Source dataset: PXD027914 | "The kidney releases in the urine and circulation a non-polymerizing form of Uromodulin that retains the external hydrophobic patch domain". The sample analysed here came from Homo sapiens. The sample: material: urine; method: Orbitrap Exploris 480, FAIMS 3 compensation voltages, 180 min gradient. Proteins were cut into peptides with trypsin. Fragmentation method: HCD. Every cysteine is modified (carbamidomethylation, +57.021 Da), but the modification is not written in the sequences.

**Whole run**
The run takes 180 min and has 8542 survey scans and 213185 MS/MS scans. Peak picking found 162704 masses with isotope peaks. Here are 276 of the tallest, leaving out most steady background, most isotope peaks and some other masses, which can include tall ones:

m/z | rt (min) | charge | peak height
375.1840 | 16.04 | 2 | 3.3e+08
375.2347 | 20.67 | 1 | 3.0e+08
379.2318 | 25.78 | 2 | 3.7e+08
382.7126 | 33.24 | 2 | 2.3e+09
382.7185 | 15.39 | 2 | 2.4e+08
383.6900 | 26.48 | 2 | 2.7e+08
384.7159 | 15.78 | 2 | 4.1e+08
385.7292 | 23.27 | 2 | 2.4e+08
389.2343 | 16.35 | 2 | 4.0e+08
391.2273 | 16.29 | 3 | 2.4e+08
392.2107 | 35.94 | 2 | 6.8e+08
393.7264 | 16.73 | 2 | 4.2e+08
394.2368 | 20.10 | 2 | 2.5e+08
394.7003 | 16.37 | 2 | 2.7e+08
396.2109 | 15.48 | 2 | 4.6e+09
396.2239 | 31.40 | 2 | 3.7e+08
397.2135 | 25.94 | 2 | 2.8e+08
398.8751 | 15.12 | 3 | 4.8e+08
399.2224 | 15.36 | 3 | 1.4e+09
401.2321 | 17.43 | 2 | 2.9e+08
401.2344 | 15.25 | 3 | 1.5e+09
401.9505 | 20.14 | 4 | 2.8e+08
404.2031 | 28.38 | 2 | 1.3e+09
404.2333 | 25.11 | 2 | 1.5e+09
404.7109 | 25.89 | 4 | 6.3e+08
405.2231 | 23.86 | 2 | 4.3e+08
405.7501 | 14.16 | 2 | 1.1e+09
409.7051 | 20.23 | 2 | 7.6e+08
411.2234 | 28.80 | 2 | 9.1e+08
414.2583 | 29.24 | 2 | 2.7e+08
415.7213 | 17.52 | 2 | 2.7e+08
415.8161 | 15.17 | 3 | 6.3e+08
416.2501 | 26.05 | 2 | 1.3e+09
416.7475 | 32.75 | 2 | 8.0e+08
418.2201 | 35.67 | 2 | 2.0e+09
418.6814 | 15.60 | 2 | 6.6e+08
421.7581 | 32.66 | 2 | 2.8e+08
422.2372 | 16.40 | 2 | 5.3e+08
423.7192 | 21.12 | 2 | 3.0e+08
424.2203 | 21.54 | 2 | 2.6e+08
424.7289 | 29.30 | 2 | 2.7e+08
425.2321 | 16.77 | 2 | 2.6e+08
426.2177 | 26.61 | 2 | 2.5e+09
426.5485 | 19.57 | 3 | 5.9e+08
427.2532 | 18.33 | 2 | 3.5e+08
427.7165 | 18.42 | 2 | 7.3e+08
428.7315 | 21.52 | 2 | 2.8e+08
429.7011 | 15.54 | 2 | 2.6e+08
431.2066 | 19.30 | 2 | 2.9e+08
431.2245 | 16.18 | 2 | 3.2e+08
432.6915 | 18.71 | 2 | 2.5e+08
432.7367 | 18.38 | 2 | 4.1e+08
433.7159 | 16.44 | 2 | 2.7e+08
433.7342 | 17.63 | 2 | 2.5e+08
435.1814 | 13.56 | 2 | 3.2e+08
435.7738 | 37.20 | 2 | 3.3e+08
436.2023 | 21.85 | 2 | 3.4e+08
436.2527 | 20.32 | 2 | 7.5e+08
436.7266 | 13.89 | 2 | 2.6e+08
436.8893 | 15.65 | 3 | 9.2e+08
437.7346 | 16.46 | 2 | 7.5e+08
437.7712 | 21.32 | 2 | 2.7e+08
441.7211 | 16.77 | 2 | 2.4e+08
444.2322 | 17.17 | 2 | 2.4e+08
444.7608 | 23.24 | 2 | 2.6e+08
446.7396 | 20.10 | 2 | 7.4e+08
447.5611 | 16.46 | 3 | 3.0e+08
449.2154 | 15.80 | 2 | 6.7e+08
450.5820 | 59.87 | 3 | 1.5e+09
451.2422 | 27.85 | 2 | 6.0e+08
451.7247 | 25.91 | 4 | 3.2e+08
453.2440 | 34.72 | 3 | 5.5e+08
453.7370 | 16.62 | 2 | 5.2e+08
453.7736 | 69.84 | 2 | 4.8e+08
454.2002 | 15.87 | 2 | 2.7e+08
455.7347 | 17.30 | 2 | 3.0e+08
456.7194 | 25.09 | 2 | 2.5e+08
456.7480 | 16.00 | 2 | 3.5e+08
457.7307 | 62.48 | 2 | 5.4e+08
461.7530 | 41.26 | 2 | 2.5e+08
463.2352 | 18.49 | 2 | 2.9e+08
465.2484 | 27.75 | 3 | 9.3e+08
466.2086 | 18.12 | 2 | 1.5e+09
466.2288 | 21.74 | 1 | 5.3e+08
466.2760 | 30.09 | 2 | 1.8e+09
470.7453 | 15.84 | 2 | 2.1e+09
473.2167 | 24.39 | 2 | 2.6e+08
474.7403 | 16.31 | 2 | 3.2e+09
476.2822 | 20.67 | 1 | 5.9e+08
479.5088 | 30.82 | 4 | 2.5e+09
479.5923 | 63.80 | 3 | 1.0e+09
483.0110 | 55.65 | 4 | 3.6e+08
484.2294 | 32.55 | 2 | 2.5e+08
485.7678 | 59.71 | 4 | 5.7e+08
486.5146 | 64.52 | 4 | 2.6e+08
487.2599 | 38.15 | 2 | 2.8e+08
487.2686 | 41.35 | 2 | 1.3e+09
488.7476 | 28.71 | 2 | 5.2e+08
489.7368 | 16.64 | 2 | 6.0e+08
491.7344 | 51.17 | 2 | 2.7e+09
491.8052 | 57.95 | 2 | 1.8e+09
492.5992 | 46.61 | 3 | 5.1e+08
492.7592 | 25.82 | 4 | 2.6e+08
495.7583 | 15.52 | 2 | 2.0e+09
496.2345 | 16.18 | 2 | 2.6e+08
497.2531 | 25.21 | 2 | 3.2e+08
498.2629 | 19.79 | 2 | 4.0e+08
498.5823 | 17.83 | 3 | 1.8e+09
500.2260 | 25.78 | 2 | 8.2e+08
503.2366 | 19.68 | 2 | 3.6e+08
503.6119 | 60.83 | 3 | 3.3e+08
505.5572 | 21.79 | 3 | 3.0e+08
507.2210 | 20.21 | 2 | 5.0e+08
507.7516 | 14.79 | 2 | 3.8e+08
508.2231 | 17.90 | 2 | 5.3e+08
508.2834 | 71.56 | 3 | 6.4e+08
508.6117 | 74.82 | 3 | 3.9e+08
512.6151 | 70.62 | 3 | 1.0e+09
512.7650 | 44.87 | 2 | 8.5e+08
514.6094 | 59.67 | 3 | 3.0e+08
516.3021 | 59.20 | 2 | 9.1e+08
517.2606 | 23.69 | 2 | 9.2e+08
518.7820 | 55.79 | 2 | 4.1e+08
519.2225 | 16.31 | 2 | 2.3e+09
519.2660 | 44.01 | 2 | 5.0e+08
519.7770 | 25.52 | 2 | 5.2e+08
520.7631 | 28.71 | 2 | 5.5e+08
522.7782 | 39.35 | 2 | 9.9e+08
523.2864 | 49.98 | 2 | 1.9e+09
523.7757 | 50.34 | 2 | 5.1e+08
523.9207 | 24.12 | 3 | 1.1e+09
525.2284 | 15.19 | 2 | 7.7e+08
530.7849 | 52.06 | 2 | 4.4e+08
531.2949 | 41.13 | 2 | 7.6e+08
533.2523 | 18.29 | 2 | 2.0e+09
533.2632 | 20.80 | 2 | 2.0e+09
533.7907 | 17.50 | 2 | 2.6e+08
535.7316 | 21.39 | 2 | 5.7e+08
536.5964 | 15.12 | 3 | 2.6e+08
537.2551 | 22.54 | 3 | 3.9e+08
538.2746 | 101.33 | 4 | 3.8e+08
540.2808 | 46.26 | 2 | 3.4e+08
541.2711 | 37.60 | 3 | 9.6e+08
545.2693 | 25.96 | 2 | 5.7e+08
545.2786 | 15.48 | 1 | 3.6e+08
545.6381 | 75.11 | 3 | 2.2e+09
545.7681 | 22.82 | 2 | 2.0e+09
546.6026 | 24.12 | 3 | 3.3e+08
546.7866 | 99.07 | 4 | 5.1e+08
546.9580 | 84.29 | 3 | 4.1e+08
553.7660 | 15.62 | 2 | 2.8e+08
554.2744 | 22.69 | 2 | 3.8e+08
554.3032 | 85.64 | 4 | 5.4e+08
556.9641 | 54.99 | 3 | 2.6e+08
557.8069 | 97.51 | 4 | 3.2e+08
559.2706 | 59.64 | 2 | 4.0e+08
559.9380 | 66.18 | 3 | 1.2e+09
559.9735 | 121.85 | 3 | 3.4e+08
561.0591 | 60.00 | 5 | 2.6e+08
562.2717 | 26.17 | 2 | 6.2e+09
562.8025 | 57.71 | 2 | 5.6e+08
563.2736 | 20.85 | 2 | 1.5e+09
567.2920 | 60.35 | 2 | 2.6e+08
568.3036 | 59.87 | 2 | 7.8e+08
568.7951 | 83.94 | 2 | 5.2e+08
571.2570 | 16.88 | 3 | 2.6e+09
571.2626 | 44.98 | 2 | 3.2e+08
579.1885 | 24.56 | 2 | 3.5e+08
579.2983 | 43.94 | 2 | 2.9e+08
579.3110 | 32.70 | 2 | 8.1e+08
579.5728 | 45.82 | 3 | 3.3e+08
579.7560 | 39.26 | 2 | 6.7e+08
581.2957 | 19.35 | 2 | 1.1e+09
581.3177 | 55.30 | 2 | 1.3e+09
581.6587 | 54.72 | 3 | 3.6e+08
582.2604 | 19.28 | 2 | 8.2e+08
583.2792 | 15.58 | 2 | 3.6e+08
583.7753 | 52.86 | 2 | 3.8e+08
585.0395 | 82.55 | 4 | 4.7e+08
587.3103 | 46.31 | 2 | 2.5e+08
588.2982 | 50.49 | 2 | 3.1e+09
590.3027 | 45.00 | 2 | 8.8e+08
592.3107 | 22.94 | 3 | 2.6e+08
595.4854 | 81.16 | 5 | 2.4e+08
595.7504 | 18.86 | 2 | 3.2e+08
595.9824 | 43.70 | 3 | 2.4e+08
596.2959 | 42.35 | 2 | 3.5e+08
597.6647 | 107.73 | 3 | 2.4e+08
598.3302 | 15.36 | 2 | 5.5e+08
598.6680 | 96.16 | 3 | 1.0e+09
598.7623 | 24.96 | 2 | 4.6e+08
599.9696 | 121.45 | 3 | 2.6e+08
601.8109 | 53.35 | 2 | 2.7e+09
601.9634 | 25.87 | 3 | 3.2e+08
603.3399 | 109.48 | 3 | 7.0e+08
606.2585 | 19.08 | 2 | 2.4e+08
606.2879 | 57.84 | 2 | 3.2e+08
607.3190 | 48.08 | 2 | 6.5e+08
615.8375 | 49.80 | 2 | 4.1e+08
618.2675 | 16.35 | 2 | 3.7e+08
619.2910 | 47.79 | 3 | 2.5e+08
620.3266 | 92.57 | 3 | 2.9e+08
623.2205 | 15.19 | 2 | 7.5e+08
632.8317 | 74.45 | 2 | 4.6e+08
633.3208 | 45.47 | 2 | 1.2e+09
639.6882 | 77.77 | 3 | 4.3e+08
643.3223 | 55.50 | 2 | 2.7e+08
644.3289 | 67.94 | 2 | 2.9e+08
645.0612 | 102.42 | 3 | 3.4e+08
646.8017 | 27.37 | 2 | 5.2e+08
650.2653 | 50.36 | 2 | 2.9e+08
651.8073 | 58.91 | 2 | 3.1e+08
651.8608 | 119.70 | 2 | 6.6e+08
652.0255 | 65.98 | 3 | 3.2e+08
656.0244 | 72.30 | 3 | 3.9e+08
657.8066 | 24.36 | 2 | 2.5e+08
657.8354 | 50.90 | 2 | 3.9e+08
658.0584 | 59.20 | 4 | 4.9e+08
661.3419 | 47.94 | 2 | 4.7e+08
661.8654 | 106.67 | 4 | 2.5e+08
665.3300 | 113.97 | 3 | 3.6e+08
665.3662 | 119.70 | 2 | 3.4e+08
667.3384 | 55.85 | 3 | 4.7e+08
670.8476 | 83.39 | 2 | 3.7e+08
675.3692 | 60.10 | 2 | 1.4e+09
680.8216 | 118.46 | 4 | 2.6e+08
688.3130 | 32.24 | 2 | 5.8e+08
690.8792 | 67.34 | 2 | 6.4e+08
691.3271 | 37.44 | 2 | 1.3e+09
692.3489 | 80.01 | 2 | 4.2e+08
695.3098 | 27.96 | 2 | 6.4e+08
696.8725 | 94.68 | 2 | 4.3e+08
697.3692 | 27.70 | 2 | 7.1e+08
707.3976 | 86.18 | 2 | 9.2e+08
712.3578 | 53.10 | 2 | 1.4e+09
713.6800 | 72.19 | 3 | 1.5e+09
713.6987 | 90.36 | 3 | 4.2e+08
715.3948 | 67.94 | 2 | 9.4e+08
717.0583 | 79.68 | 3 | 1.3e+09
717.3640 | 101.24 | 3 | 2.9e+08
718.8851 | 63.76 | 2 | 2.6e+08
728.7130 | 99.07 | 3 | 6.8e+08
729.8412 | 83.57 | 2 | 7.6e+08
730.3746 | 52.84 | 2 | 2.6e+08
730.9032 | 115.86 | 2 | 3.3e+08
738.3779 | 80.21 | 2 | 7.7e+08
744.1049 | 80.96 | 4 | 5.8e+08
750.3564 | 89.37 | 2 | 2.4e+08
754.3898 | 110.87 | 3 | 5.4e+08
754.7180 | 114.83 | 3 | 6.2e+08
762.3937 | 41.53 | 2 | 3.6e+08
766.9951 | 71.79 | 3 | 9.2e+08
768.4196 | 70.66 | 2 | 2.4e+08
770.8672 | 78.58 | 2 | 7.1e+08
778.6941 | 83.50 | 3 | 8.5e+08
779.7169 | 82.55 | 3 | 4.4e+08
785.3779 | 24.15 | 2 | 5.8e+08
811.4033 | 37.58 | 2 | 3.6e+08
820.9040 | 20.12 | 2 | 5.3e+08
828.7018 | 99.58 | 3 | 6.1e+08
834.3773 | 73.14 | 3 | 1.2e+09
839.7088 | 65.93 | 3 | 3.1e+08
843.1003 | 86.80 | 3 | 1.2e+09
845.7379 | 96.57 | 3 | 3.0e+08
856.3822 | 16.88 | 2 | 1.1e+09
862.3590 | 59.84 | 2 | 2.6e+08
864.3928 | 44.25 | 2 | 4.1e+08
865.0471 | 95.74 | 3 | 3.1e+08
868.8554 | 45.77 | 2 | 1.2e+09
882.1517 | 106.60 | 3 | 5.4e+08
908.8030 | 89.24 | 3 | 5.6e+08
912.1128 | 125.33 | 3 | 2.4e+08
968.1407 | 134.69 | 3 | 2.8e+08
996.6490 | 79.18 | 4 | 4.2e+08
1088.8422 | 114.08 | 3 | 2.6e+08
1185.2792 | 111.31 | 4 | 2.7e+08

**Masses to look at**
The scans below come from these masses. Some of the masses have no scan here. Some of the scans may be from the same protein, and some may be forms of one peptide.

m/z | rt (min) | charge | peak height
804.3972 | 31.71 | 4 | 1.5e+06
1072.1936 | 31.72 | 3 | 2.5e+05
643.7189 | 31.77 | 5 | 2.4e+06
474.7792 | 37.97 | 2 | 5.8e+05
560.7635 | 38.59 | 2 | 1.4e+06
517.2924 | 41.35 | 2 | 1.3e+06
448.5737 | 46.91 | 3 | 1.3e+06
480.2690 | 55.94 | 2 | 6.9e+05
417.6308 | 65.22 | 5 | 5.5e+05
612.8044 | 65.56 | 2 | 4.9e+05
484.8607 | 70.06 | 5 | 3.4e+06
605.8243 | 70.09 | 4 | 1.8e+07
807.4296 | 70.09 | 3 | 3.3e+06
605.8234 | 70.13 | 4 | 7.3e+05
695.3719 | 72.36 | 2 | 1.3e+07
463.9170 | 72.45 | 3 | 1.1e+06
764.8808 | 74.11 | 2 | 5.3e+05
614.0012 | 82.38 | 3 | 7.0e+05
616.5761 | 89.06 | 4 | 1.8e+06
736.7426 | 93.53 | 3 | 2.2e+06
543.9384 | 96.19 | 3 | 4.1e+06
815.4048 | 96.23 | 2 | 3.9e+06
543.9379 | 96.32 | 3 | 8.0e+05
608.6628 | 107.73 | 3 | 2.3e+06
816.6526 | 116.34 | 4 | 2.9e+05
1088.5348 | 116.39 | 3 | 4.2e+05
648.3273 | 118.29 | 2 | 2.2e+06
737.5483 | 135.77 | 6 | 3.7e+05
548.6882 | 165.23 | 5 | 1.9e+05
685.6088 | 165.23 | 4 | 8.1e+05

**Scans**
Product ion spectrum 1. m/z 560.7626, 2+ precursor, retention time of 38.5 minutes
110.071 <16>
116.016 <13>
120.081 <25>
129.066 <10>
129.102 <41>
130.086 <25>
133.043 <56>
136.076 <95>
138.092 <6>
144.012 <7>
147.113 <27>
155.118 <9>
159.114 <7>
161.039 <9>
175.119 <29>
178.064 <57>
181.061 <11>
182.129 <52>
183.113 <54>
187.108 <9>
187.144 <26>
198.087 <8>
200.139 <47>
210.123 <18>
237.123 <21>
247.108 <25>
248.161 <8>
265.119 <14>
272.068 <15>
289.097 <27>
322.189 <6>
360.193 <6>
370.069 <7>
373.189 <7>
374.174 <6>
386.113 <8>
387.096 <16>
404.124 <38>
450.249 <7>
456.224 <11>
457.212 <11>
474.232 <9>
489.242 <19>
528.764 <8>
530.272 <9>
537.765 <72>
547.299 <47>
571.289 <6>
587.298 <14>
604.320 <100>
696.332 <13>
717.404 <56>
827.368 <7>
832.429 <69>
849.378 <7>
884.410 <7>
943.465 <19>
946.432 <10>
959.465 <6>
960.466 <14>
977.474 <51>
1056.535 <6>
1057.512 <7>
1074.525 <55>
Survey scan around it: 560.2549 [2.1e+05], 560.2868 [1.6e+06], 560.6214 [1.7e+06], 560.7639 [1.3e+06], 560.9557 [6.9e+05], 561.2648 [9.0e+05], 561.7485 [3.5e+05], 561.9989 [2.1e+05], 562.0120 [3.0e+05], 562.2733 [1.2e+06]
Call: CQDLGPGAFR, 0.99
Fragment matches: 120.081 [F immonium], 133.043 [a1], 175.119 [y1], 272.068 [b2-NH3], 289.097 [b2], 322.189 [y2], 373.189 [int. PGAF], 386.113 [b3-H2O], 387.096 [b3-NH3], 404.124 [b3], 450.249 [y4], 530.272 [y5-NH3], 547.299 [y5], 587.298 [y6-NH3], 604.320 [y6], 717.404 [y7], 832.429 [y8], 943.465 [y9-NH3]

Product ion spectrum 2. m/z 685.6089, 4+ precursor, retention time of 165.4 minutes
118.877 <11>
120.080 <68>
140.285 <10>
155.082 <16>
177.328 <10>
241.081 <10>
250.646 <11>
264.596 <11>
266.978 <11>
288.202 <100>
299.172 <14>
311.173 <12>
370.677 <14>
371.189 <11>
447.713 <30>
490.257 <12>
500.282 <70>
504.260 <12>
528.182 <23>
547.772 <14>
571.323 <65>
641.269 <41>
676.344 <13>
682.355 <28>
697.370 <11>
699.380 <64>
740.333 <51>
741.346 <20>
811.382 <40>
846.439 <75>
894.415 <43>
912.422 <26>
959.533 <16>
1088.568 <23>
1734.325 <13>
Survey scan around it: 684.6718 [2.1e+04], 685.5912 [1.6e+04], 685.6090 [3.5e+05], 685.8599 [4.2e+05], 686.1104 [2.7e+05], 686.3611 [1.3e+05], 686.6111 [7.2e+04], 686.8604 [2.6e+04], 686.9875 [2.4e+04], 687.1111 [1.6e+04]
Call: HQM(ox)DLVATLSQLGLQELFQAPDLR, 0.99
Fragment matches: 120.080 [F immonium], 250.646 [y4²⁺], 264.596 [b4²⁺], 288.202 [y2], 299.172 [int. QLG], 370.677 [b6²⁺], 371.189 [int. LQE], 447.713 [b8-H2O²⁺], 500.282 [y4], 504.260 [b9-H2O²⁺], 528.182 [b4], 547.772 [b10-H2O²⁺], 571.323 [y5], 641.269 [b5], 676.344 [b6-CH4SO], 682.355 [y6-NH3], 699.380 [y6], 740.333 [b6], 811.382 [b7], 846.439 [y7], 894.415 [b8-H2O], 912.422 [b8], 959.533 [y8], 1088.568 [y9]

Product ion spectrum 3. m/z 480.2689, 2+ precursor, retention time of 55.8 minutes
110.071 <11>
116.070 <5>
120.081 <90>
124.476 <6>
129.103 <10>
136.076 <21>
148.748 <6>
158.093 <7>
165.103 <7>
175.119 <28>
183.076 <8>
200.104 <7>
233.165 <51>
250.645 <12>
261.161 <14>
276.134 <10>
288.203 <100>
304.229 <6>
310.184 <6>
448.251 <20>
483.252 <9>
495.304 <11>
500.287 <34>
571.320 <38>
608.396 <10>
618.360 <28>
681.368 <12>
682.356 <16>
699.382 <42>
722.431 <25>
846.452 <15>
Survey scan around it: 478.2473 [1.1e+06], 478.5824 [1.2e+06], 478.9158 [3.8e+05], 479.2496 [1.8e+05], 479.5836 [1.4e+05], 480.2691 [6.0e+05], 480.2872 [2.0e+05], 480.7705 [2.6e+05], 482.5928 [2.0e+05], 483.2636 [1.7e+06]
Against scan 2, the neutral mass is about 1779.88 Da lighter. Shared peaks include that scan's y2, y4, y4²⁺, y5, y6 and y7.
Call: LFQAPDLR, 0.99
Fragment matches: 120.081 [F immonium], 158.093 [y1-NH3], 175.119 [y1], 200.104 [int. QA], 233.165 [a2], 250.645 [y4²⁺], 261.161 [b2], 276.134 [int. FQ], 288.203 [y2], 483.252 [y4-NH3], 500.287 [y4], 571.320 [y5], 681.368 [y6-H2O], 682.356 [y6-NH3], 699.382 [y6], 846.452 [y7]

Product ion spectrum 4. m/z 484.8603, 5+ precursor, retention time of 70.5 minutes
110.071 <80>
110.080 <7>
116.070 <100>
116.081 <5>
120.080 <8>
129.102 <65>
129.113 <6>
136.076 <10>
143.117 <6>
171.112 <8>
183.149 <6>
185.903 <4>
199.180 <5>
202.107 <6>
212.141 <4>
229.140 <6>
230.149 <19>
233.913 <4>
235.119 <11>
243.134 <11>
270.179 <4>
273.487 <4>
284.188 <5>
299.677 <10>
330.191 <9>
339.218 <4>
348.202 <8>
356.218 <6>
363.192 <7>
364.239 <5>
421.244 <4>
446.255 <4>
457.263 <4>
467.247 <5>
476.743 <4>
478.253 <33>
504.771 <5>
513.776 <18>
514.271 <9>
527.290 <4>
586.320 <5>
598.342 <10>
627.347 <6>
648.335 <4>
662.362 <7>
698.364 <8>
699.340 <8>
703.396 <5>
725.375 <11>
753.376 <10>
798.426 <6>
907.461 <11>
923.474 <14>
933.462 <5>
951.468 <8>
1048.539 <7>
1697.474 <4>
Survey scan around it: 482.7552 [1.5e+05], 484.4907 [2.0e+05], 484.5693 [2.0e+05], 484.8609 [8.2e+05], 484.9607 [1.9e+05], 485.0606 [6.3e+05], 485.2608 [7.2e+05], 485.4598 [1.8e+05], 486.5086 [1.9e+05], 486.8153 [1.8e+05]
Call: HPLHLLEDAVTKPELRPCPTP, 0.90
Fragment matches: 110.071 [H immonium], 116.070 [y1], 129.113 [R immonium], 143.117 [int. AV-CO], 171.112 [int. AV], 212.141 [int. TK-H2O], 230.149 [int. TK], 235.119 [b2], 243.134 [b4²⁺], 299.677 [b5²⁺], 330.191 [b3-H2O], 348.202 [b3], 356.218 [b6²⁺], 467.247 [b4-H2O], 478.253 [b8²⁺], 504.771 [b9-H2O²⁺], 513.776 [b9²⁺], 598.342 [b5], 648.335 [y11²⁺], 753.376 [int. PELRPC], 951.468 [y8-H2O]

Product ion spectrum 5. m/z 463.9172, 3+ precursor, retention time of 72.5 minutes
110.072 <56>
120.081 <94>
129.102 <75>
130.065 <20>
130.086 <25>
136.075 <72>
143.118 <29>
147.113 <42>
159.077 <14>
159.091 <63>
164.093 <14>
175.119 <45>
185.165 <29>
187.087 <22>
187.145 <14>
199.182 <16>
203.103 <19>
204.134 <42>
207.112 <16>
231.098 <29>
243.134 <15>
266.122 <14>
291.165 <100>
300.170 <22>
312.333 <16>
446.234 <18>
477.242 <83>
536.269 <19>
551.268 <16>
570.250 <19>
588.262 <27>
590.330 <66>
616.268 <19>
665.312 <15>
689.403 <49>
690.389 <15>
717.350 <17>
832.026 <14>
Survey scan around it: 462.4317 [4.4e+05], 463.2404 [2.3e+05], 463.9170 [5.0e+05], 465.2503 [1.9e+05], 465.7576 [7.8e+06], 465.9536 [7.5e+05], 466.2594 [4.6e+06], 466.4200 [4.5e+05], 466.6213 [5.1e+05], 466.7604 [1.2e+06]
Call: TEATQGLVLWSGK, 0.99
Fragment matches: 129.102 [y1-H2O], 130.086 [y1-NH3], 147.113 [y1], 159.091 [W immonium], 203.103 [a2], 204.134 [y2], 231.098 [b2], 291.165 [y3], 300.170 [int. LW], 477.242 [y4], 570.250 [b6-H2O], 588.262 [b6], 590.330 [y5], 689.403 [y6]

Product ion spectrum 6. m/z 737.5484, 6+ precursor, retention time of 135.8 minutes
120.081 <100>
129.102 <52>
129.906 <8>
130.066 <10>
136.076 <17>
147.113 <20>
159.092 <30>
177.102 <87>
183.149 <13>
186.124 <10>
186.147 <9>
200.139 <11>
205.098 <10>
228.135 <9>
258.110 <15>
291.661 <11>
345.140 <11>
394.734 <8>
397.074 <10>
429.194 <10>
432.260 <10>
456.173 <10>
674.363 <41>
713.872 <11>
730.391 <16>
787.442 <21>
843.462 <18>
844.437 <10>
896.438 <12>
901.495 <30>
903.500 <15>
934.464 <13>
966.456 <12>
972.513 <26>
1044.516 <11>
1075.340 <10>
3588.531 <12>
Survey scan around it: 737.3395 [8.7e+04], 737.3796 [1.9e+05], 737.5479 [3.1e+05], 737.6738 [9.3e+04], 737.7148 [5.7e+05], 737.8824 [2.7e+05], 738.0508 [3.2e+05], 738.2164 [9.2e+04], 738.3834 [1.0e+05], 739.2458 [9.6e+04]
Call: GFPIKEDFLEQSEQLFGAKPVSLTGKQEDDLANINQWVK isolated at M+1, 0.60
Fragment matches: 120.081 [F immonium], 129.102 [y1-H2O], 147.113 [y1], 159.092 [W immonium], 177.102 [a2], 186.124 [int. GK], 200.139 [int. AK], 205.098 [b2], 228.135 [int. NI], 258.110 [int. EQ], 345.140 [int. EQS], 432.260 [y3], 674.363 [y5], 787.442 [y6], 901.495 [y7], 934.464 [b8], 972.513 [y8]

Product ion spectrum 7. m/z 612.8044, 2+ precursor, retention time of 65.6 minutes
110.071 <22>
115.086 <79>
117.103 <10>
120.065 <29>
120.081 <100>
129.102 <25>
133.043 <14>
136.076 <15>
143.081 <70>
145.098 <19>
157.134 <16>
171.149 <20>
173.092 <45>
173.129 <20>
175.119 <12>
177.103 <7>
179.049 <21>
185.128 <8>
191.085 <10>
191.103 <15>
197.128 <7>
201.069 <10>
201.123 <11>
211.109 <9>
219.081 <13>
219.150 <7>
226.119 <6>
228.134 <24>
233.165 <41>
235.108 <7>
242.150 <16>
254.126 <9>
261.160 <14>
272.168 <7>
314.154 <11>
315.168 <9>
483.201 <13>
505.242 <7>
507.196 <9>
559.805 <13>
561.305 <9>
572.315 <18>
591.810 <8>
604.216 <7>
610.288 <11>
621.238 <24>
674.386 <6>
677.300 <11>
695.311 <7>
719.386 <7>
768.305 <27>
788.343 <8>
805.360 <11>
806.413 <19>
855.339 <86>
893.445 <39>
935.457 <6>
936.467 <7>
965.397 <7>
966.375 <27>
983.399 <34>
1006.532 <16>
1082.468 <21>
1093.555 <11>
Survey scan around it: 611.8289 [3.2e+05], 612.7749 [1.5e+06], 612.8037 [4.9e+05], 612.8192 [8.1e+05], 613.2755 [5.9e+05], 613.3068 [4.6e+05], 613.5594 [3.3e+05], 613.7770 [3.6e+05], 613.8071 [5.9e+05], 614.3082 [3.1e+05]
Call: MSLSSFSVNRP, 0.99
Fragment matches: 120.081 [F immonium], 191.085 [a2], 201.069 [b2-H2O], 219.081 [b2], 272.168 [y2], 314.154 [b3-H2O], 572.315 [y5], 719.386 [y6], 806.413 [y7], 893.445 [y8], 1006.532 [y9], 1093.555 [y10]

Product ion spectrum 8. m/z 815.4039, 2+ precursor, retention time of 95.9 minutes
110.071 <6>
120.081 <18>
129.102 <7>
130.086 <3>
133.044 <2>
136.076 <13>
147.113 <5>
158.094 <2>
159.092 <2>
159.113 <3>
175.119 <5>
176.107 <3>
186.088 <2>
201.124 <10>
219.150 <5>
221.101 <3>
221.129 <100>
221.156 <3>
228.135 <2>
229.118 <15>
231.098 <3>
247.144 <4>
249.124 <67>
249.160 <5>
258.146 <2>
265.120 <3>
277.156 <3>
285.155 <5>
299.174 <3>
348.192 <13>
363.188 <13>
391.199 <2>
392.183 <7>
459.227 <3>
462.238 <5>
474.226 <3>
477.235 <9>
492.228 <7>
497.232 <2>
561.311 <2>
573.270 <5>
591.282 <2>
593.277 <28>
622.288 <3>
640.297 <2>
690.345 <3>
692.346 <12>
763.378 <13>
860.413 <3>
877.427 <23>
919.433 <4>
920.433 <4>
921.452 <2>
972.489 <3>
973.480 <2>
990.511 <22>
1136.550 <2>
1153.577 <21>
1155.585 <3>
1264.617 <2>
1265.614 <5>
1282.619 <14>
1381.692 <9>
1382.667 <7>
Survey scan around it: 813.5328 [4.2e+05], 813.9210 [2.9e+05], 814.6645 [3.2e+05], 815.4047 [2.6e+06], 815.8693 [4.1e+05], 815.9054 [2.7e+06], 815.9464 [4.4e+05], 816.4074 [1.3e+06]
Call: TFVEYLNAVTESEK, 0.99
Fragment matches: 120.081 [F immonium], 129.102 [y1-H2O], 130.086 [y1-NH3], 136.076 [Y immonium], 147.113 [y1], 158.094 [int. NA-CO], 186.088 [int. NA], 201.124 [int. VT], 219.150 [int. FV-CO], 221.129 [a2], 228.135 [int. LN], 229.118 [int. VE], 231.098 [int. TE], 247.144 [int. FV], 249.124 [b2], 249.160 [int. YL-CO], 258.146 [y2-H2O], 277.156 [int. YL], 285.155 [int. NAV], 299.174 [int. LNA], 348.192 [b3], 363.188 [y3], 391.199 [int. YLN], 392.183 [int. VEY], 459.227 [b4-H2O], 462.238 [int. YLNA], 477.235 [b4], 492.228 [y4], 593.277 [y5], 622.288 [b5-H2O], 640.297 [b5], 692.346 [y6], 763.378 [y7], 877.427 [y8], 973.480 [y9-NH3], 990.511 [y9], 1136.550 [y10-NH3], 1153.577 [y10], 1264.617 [y11-H2O], 1282.619 [y11], 1381.692 [y12]

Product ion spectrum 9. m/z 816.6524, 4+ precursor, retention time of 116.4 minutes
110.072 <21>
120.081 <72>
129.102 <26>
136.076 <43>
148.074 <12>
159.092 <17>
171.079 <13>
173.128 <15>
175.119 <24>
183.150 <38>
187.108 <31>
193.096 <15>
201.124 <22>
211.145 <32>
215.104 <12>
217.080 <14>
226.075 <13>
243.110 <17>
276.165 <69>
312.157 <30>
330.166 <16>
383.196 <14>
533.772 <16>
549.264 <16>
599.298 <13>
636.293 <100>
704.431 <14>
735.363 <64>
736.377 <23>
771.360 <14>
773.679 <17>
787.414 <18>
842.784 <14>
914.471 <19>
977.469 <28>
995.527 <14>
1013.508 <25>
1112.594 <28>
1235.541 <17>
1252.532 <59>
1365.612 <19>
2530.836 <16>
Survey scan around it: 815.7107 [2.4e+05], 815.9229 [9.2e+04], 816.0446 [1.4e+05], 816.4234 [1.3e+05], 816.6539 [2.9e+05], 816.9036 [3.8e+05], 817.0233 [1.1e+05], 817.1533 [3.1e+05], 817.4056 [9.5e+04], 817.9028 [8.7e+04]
Call: ESLLDGGNKVVISGFGDPLICDNQVSTGDTR, 0.90
Fragment matches: 120.081 [F immonium], 173.128 [int. SL-CO], 175.119 [y1], 183.150 [int. PL-CO], 187.108 [int. VS], 201.124 [int. SL], 211.145 [int. PL], 217.080 [b2], 243.110 [int. NQ], 276.165 [y2], 312.157 [b3-H2O], 330.166 [b3], 549.264 [y5], 636.293 [y6], 735.363 [y7], 787.414 [b16²⁺], 914.471 [b9], 977.469 [y9], 995.527 [b10-H2O], 1013.508 [b10], 1112.594 [b11], 1252.532 [y11], 1365.612 [y12]

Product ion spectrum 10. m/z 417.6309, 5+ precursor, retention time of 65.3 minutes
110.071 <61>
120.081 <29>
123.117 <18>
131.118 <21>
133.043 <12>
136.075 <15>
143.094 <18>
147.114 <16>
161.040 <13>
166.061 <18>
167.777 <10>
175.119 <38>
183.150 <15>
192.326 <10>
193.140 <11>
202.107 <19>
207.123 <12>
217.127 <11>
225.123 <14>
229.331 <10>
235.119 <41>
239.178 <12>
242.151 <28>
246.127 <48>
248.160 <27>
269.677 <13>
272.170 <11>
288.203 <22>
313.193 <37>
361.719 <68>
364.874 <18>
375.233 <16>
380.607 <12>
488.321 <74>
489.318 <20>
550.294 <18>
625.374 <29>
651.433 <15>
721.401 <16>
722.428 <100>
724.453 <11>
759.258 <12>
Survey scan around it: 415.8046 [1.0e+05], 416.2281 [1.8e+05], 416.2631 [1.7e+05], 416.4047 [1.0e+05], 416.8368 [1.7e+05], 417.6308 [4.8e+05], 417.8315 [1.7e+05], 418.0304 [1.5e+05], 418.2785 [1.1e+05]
Call: LQQVLHAGSGPCLPHLLSR isolated at M+1, 0.90
Fragment matches: 110.071 [H immonium], 133.043 [C(cam) immonium], 175.119 [y1], 207.123 [int. PH-CO], 225.123 [b2-NH3], 235.119 [int. PH], 242.151 [b2], 313.193 [y5²⁺], 361.719 [y6²⁺], 364.874 [y9³⁺], 375.233 [y3], 488.321 [y4], 625.374 [y5], 722.428 [y6]

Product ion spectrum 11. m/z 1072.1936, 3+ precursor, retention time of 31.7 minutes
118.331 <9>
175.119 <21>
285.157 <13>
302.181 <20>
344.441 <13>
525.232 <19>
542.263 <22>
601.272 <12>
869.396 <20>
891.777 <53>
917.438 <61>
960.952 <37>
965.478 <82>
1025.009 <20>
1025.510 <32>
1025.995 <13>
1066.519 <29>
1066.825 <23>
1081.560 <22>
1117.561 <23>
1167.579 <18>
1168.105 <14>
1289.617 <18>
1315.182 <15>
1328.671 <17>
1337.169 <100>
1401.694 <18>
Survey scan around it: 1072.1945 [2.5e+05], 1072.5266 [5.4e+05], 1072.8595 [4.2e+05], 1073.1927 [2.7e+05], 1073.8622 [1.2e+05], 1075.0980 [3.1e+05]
Call: LGNQEPGGQTALKSPPGVCSRDPTPEQTHR, 0.90
Fragment matches: 175.119 [y1], 285.157 [b3], 525.232 [b5-NH3], 542.263 [b5], 917.438 [y16²⁺], 960.952 [y17²⁺], 965.478 [y8], 1025.009 [y18²⁺], 1025.510 [y18²⁺+i], 1066.519 [parent-NH3³⁺], 1081.560 [y19²⁺], 1167.579 [y21²⁺], 1328.671 [y25-NH3²⁺], 1337.169 [y25²⁺], 1401.694 [b27²⁺]

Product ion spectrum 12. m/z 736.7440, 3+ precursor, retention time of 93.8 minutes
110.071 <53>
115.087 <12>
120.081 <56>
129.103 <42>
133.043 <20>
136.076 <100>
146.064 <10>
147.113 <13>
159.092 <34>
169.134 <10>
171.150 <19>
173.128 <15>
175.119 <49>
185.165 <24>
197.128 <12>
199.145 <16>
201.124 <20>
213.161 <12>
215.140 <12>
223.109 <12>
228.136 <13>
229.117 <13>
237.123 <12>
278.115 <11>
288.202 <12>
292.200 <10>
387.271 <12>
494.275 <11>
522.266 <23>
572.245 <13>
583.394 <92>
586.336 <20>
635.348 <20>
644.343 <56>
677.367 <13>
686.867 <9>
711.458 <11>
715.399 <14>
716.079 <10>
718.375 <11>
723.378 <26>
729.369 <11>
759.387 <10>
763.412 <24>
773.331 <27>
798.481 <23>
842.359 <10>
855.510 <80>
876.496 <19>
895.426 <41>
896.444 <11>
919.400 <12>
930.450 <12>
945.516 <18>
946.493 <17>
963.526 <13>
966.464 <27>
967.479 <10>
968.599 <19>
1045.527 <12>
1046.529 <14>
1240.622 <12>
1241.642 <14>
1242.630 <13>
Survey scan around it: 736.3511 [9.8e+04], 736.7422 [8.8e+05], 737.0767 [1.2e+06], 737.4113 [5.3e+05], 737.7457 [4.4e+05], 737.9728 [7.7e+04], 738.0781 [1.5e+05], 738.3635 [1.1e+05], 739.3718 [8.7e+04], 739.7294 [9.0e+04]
Call: IVDGHLQLSYNLGSQPVVLR, 0.99
Fragment matches: 110.071 [H immonium], 136.076 [Y immonium], 169.134 [int. PV-CO], 171.150 [int. VV-CO], 173.128 [int. LS-CO], 175.119 [y1], 185.165 [a2], 197.128 [int. PV], 199.145 [int. VV], 201.124 [int. LS], 213.161 [b2], 228.136 [int. NL], 278.115 [int. YN], 288.202 [y2], 292.200 [y5²⁺], 387.271 [y3], 494.275 [a5], 522.266 [b5], 583.394 [y5], 635.348 [b6], 677.367 [b12²⁺], 711.458 [y6], 763.412 [b7], 798.481 [y7], 855.510 [y8], 876.496 [b8], 945.516 [b9-H2O], 946.493 [b9-NH3], 963.526 [b9], 968.599 [y9], 1240.622 [b11]

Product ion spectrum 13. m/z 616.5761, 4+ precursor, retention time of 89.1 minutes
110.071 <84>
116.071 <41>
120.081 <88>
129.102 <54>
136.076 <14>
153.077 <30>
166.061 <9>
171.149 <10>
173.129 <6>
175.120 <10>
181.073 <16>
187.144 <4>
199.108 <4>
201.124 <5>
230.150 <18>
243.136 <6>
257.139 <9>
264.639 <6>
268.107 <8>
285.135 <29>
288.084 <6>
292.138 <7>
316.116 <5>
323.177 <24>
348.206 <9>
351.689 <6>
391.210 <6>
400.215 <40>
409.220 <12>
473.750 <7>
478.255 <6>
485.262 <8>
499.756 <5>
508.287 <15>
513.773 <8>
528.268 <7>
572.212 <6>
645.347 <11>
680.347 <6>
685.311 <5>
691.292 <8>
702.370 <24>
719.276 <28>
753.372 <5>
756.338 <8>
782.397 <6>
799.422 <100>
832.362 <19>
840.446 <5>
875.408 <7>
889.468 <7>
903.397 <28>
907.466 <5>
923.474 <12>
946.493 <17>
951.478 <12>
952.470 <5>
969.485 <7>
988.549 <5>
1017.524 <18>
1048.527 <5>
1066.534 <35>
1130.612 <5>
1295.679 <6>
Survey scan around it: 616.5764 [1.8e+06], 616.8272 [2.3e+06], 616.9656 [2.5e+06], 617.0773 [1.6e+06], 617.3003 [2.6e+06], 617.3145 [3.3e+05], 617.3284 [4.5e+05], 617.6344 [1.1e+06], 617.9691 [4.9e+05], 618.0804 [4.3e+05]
Call: (carb)-HPLHLLEDAVTKPELRPCPTP, 0.40
Fragment matches: 110.071 [H immonium], 116.071 [y1], 153.077 [a1], 181.073 [b1], 199.108 [y2-H2O], 264.639 [b4²⁺], 316.116 [int. EDA], 348.206 [int. PLH], 391.210 [b3], 499.756 [b8²⁺], 528.268 [b4], 753.372 [int. PELRPC], 782.397 [y14-NH3²⁺], 840.446 [y7], 951.478 [y8-H2O], 969.485 [y8], 1048.527 [y9-H2O], 1066.534 [y9], 1295.679 [y11]

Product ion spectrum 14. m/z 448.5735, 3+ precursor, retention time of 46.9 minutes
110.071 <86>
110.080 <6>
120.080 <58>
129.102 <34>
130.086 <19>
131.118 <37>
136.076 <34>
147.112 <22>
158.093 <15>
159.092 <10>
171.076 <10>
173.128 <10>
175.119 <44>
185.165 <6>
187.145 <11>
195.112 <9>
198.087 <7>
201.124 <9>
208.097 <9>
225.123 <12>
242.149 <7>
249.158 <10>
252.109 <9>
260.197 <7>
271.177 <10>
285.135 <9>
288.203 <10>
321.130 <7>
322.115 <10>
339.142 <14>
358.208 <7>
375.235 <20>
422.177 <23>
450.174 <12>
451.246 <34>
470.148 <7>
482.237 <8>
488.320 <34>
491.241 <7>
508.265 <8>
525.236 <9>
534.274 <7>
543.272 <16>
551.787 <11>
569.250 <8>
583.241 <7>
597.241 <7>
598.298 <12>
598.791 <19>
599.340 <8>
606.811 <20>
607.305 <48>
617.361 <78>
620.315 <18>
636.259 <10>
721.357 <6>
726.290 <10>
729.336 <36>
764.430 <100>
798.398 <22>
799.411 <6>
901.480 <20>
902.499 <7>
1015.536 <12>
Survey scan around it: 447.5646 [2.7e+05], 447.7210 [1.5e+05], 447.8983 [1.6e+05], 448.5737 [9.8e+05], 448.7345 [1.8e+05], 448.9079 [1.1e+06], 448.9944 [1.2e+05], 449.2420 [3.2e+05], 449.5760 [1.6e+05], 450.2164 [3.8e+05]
Call: LQSNHFELSLR, 0.99
Fragment matches: 110.071 [H immonium], 120.080 [F immonium], 158.093 [y1-NH3], 173.128 [int. LS-CO], 175.119 [y1], 201.124 [int. LS], 225.123 [b2-NH3], 242.149 [b2], 252.109 [int. NH], 271.177 [y2-NH3], 285.135 [int. HF], 288.203 [y2], 321.130 [int. SNH-H2O], 339.142 [int. SNH], 358.208 [y3-NH3], 375.235 [y3], 451.246 [y7²⁺], 488.320 [y4], 508.265 [y8²⁺], 543.272 [y9-NH3²⁺], 551.787 [y9²⁺], 599.340 [y5-H2O], 606.811 [y10-H2O²⁺], 607.305 [y10-NH3²⁺], 617.361 [y5], 764.430 [y6], 901.480 [y7], 1015.536 [y8]

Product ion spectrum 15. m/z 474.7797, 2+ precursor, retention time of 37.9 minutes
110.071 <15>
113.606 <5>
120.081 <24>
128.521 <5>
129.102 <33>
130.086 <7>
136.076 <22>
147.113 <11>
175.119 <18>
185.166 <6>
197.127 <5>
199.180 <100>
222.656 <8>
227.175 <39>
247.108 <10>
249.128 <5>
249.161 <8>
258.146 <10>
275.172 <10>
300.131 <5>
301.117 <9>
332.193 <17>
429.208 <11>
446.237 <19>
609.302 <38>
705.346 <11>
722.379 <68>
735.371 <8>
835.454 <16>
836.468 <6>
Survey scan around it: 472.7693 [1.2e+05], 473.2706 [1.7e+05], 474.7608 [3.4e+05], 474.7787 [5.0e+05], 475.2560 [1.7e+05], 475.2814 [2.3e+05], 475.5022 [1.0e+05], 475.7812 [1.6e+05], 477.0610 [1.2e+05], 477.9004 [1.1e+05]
Call: LLLYNGQK, 0.99
Fragment matches: 129.102 [y1-H2O], 130.086 [y1-NH3], 136.076 [Y immonium], 147.113 [y1], 199.180 [a2], 227.175 [b2], 258.146 [y2-NH3], 275.172 [y2], 300.131 [int. NGQ], 332.193 [y3], 429.208 [y4-NH3], 446.237 [y4], 609.302 [y5], 722.379 [y6]

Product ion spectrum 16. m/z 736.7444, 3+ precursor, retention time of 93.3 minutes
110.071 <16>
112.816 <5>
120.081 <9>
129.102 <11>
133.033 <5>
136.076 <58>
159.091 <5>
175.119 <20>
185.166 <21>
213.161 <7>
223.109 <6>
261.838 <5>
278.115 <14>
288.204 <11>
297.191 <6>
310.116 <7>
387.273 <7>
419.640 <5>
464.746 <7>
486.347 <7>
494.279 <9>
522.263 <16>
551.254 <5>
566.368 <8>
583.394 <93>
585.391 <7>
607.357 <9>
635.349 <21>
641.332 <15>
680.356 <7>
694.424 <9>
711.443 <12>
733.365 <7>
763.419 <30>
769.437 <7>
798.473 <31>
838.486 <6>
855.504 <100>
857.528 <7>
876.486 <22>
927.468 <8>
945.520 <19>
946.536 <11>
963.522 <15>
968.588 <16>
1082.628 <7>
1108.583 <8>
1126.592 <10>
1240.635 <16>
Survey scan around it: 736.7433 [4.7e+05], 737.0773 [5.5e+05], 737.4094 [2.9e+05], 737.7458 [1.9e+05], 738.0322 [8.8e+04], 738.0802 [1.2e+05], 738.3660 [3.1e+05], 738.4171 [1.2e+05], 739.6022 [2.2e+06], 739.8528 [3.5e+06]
The same precursor as scan 12. Recurring here: scan 12's y1, y2, y3, y5, y6, y7, y8 and y9.
Call: IVDGHLQLSYNLGSQPVVLR, 0.99
Fragment matches: 110.071 [H immonium], 136.076 [Y immonium], 175.119 [y1], 185.166 [a2], 213.161 [b2], 278.115 [int. YN], 288.204 [y2], 310.116 [int. DGH], 387.273 [y3], 486.347 [y4], 522.263 [b5], 566.368 [y5-NH3], 583.394 [y5], 607.357 [a6], 635.349 [b6], 694.424 [y6-NH3], 711.443 [y6], 763.419 [b7], 798.473 [y7], 838.486 [y8-NH3], 855.504 [y8], 876.486 [b8], 945.520 [b9-H2O], 963.522 [b9], 968.588 [y9], 1082.628 [y10], 1108.583 [b10-H2O], 1126.592 [b10], 1240.635 [b11]

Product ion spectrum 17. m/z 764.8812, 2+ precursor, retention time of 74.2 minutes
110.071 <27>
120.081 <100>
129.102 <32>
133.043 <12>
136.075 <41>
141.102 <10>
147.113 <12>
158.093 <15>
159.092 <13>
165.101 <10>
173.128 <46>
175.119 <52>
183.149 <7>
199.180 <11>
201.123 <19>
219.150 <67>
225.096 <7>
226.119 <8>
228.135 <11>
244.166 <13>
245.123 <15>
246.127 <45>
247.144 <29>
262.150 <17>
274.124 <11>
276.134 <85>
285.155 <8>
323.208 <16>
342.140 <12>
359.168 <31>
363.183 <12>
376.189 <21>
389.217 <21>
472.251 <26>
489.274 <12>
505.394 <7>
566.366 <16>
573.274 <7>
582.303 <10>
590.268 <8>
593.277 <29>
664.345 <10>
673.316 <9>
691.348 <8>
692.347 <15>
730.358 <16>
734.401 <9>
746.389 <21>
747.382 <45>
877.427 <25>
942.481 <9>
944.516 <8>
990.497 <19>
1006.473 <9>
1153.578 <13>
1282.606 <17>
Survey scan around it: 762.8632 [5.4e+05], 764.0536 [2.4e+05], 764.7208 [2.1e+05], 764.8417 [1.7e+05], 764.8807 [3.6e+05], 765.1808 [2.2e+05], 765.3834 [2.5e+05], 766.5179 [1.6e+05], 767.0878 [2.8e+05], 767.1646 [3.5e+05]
Relative to scan 8, the neutral mass is about 101.05 Da lighter. Shared peaks include that scan's y1, y3, y5, y6, y8, y9, y10 and y11. Shifted by that mass: that scan's b3 to 247.144 (b2 here), b4 to 376.189 (b3 here).
Call: FVEYLNAVTESEK, 0.99
Fragment matches: 120.081 [F immonium], 129.102 [y1-H2O], 136.075 [Y immonium], 147.113 [y1], 219.150 [a2], 247.144 [b2], 285.155 [int. NAV], 363.183 [y3], 376.189 [b3], 593.277 [y5], 691.348 [y12²⁺], 692.347 [y6], 877.427 [y8], 990.497 [y9], 1153.578 [y10], 1282.606 [y11]

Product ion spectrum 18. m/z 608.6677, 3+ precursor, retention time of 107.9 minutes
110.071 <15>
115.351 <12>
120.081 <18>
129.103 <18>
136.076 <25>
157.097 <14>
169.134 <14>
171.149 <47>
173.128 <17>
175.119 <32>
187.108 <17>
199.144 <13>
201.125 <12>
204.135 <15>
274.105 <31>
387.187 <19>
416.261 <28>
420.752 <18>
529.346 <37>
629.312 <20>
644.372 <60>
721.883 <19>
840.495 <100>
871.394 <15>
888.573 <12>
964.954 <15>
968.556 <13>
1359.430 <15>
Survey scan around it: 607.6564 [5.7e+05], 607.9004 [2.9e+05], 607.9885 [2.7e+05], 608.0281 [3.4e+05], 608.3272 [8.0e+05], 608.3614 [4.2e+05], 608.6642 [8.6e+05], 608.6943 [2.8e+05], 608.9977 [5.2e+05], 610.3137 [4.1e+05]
Call: TGDLLEVQQPVDLGALR, 0.99
Fragment matches: 175.119 [y1], 274.105 [b3], 387.187 [b4], 416.261 [y4], 420.752 [y8²⁺], 529.346 [y5], 629.312 [b6], 644.372 [y6], 840.495 [y8], 968.556 [y9]

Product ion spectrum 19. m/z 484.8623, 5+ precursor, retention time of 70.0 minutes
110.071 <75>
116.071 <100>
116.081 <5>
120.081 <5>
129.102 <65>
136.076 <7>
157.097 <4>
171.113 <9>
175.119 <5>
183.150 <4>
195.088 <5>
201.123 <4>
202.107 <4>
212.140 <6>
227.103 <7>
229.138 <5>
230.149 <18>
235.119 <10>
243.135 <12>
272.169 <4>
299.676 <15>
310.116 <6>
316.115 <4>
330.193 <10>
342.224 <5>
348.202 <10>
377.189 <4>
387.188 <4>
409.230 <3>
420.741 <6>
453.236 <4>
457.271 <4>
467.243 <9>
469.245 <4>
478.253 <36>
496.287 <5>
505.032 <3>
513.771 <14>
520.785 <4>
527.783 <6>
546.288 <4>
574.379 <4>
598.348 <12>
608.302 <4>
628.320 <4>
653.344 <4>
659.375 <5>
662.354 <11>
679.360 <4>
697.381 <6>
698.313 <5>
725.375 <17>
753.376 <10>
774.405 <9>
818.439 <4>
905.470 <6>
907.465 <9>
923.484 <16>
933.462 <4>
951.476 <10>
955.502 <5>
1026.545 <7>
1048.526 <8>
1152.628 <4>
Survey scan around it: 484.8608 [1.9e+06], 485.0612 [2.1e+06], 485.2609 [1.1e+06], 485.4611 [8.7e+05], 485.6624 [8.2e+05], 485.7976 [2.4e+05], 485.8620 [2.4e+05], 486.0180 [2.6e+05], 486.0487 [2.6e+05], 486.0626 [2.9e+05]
Same precursor as scan 4. Shared peaks include scan 4's b2, b3, b4²⁺, b5, b5²⁺, b8²⁺, b9²⁺ and y1.
Call: HPLHLLEDAVTKPELRPCPTP, 0.90
Fragment matches: 110.071 [H immonium], 116.071 [y1], 171.113 [int. AV], 201.123 [int. VT], 212.140 [int. TK-H2O], 227.103 [int. PE], 230.149 [int. TK], 235.119 [b2], 243.135 [b4²⁺], 299.676 [b5²⁺], 316.115 [int. EDA], 330.193 [b3-H2O], 348.202 [b3], 387.188 [int. DAVT], 420.741 [b7²⁺], 469.245 [b8-H2O²⁺], 478.253 [b8²⁺], 496.287 [int. PELR], 513.771 [b9²⁺], 598.348 [b5], 753.376 [int. PELRPC], 951.476 [y8-H2O], 955.502 [b8], 1026.545 [b9], 1048.526 [y9-H2O]

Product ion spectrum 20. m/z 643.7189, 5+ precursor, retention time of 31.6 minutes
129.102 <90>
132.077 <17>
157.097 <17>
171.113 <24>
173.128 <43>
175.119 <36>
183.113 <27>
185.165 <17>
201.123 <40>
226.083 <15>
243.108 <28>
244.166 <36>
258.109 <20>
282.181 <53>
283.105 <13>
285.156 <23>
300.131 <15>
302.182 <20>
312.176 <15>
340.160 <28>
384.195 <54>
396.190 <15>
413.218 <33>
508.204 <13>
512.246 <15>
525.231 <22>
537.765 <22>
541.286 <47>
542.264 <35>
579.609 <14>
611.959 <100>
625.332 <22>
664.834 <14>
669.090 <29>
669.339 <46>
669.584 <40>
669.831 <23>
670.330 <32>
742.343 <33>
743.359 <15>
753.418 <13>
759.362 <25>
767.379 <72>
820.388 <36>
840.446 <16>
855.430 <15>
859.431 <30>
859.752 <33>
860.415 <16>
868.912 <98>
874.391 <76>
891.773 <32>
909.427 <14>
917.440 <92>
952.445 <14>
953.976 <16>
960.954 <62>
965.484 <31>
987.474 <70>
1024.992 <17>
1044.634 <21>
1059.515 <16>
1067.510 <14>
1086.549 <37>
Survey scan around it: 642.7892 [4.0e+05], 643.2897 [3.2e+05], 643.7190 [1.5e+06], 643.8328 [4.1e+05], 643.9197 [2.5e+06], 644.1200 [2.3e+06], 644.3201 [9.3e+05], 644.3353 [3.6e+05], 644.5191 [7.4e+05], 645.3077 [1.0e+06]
Same neutral mass as scan 11, in a different charge state and at about the same time. Recurring here: that scan's b3, b5, y1, y8, y16²⁺, y17²⁺ and y18²⁺.
Call: LGNQEPGGQTALKSPPGVCSRDPTPEQTHR, 0.99
Fragment matches: 129.102 [int. GV-CO], 157.097 [int. GV], 171.113 [b2], 175.119 [y1], 243.108 [int. NQ], 258.109 [int. QE], 285.156 [b3], 300.131 [int. GNQ], 312.176 [y2], 340.160 [int. PGGQ], 384.195 [y6²⁺], 396.190 [b4-NH3], 413.218 [b4], 512.246 [int. PGGQTA], 525.231 [b5-NH3], 541.286 [y4], 542.264 [b5], 579.609 [y15³⁺], 611.959 [y16³⁺], 670.330 [y5], 742.343 [y12²⁺], 767.379 [y6], 820.388 [y14²⁺], 859.431 [y24³⁺], 868.912 [y15²⁺], 891.773 [y25³⁺], 917.440 [y16²⁺], 952.445 [y17-NH3²⁺], 960.954 [y17²⁺], 965.484 [y8], 1024.992 [y18²⁺], 1059.515 [b21-NH3²⁺]
Probably mixed in: VTVLDTNDNAPK, charge 2, m/z 643.83; its peaks: 201.123 [b2], 244.166 [y2], 759.362 [y7], 874.391 [y8], 987.474 [y9], 1086.549 [y10]

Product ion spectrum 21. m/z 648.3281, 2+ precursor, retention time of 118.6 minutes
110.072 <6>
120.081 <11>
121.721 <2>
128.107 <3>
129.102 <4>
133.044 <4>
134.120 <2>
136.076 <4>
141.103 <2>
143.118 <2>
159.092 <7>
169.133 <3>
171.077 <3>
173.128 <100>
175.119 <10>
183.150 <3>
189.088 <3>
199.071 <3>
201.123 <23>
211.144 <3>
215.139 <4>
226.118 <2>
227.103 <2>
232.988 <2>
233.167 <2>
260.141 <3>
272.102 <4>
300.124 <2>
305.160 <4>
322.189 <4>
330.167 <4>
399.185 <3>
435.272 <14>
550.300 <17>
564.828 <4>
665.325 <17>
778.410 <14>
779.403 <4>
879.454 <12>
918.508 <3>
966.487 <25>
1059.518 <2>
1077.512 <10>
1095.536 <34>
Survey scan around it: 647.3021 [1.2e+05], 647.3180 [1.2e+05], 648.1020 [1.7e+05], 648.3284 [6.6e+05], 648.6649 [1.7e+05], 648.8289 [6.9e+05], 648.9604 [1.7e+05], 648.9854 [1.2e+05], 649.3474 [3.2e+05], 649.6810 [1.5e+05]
Call: SIESTLDDLFR, 0.99
Fragment matches: 120.081 [F immonium], 171.077 [int. ST-H2O], 173.128 [a2], 175.119 [y1], 189.088 [int. ST], 201.123 [b2], 215.139 [int. TL], 305.160 [y2-NH3], 322.189 [y2], 330.167 [b3], 399.185 [b4-H2O], 435.272 [y3], 550.300 [y4], 665.325 [y5], 778.410 [y6], 879.454 [y7], 966.487 [y8], 1077.512 [y9-H2O], 1095.536 [y9]

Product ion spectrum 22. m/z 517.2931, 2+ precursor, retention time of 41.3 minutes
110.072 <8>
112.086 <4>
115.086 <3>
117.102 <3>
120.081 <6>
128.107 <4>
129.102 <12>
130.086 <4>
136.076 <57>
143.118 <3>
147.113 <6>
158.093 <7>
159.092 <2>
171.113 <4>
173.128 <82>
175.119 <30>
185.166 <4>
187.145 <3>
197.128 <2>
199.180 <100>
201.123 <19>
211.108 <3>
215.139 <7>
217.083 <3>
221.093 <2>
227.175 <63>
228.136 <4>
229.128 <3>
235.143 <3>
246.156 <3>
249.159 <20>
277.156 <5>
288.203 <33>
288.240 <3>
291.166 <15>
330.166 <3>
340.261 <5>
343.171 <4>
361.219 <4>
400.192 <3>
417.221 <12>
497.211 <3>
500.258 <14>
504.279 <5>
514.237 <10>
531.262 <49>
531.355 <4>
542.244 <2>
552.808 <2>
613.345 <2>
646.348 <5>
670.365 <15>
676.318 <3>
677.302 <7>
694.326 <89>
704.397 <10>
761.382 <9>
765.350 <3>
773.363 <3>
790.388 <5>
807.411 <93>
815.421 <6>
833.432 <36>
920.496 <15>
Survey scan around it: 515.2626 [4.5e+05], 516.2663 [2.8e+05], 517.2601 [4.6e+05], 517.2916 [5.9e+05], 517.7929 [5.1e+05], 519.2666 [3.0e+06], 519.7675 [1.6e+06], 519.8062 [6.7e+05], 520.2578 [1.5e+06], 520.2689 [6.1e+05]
Call: LLLYNGNAR, 0.99
Fragment matches: 112.086 [R-NH3 immonium], 136.076 [Y immonium], 158.093 [y1-NH3], 175.119 [y1], 199.180 [a2], 227.175 [b2], 229.128 [y2-NH3], 246.156 [y2], 249.159 [int. LY-CO], 277.156 [int. LY], 340.261 [b3], 343.171 [y3-NH3], 400.192 [y4-NH3], 417.221 [y4], 504.279 [int. LLYN], 514.237 [y5-NH3], 531.262 [y5], 677.302 [y6-NH3], 694.326 [y6], 790.388 [y7-NH3], 807.411 [y7], 920.496 [y8]

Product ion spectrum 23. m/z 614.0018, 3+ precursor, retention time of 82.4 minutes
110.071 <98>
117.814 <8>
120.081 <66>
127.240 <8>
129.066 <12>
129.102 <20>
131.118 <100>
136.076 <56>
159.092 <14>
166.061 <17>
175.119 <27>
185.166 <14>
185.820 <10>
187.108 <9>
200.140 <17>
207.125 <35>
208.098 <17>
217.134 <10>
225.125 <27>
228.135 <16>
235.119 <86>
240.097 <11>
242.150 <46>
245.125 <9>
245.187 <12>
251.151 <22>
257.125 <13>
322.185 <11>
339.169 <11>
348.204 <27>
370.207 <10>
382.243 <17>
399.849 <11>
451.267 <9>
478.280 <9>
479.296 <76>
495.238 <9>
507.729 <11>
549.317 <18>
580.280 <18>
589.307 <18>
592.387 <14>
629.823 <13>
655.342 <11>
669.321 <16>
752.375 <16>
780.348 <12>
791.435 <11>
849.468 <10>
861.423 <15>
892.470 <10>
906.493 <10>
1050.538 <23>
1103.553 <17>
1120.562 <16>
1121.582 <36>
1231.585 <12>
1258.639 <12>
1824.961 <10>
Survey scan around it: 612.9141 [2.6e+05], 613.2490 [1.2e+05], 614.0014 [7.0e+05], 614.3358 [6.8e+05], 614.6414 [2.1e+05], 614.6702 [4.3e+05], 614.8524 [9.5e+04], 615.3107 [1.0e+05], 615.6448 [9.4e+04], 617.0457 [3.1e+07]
Call: LQQVLHAGSGPCLPHLL, 0.99
Fragment matches: 110.071 [H immonium], 225.125 [b2-NH3], 242.150 [b2], 245.187 [y2], 348.204 [int. LPH], 370.207 [b3], 382.243 [y3], 451.267 [b4-H2O], 478.280 [int. QVLH], 479.296 [y4], 592.387 [y5], 629.823 [y12²⁺], 849.468 [y7], 906.493 [y8], 1050.538 [y10], 1103.553 [y11-H2O], 1121.582 [y11], 1231.585 [b12-NH3], 1258.639 [y12]

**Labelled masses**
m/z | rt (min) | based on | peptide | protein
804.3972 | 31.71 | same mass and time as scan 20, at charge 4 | LGNQEPGGQTALKSPPGVCSRDPTPEQTHR | SERPINF2
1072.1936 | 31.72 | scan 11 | LGNQEPGGQTALKSPPGVCSRDPTPEQTHR | SERPINF2
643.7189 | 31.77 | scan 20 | LGNQEPGGQTALKSPPGVCSRDPTPEQTHR | SERPINF2
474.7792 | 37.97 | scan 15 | LLLYNGQK | AGRN
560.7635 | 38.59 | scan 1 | CQDLGPGAFR | SERPINF2
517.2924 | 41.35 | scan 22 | LLLYNGNAR | AGRN
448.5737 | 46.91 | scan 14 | LQSNHFELSLR | AGRN
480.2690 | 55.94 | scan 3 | LFQAPDLR | SERPINF2
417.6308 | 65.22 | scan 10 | LQQVLHAGSGPCLPHLLSR isolated at M+1 | SERPINF2
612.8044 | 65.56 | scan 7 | MSLSSFSVNRP | SERPINF2
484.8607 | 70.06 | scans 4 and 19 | HPLHLLEDAVTKPELRPCPTP | AGRN
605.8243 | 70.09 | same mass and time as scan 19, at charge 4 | HPLHLLEDAVTKPELRPCPTP | AGRN
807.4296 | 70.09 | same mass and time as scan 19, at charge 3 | HPLHLLEDAVTKPELRPCPTP | AGRN
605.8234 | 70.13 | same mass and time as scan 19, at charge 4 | HPLHLLEDAVTKPELRPCPTP | AGRN
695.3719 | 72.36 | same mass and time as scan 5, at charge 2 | TEATQGLVLWSGK | AGRN
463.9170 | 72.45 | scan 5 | TEATQGLVLWSGK | AGRN
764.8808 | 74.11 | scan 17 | FVEYLNAVTESEK | a variant or close relative of AGRN
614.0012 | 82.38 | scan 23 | LQQVLHAGSGPCLPHLL | SERPINF2
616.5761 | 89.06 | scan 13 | (carb)-HPLHLLEDAVTKPELRPCPTP (only a guess) | AGRN, if the peptide is right
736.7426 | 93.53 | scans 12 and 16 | IVDGHLQLSYNLGSQPVVLR | AGRN
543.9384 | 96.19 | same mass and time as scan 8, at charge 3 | TFVEYLNAVTESEK | a variant or close relative of AGRN
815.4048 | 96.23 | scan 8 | TFVEYLNAVTESEK | a variant or close relative of AGRN
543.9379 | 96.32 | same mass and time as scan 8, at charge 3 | TFVEYLNAVTESEK | a variant or close relative of AGRN
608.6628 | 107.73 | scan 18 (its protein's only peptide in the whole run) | TGDLLEVQQPVDLGALR | OPLAH (rests on one peptide)
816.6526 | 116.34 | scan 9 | ESLLDGGNKVVISGFGDPLICDNQVSTGDTR | AGRN
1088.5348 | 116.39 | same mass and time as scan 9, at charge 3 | ESLLDGGNKVVISGFGDPLICDNQVSTGDTR | AGRN
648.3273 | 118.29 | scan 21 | SIESTLDDLFR | AGRN
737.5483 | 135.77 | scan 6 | GFPIKEDFLEQSEQLFGAKPVSLTGKQEDDLANINQWVK isolated at M+1 (uncertain) | SERPINF2, if the peptide is right
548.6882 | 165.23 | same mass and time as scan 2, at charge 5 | HQM(ox)DLVATLSQLGLQELFQAPDLR | SERPINF2
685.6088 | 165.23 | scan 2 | HQM(ox)DLVATLSQLGLQELFQAPDLR | SERPINF2

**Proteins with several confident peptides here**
- Scans 1, 2, 3, 7, 10, 11, 20 and 23: 7 peptides of Alpha-2-antiplasmin (SERPINF2, P08697). These scans cover residues 52-81, 132-150, 152-161, 343-366 and 404-414 of its 491 residues. Scan 6 may belong here too.
- Scans 4, 5, 8, 9, 12, 14, 15, 16, 17, 19, 21 and 22: 10 peptides of Agrin (AGRN, O00468) or of its close relatives. Scan 13 may belong here too.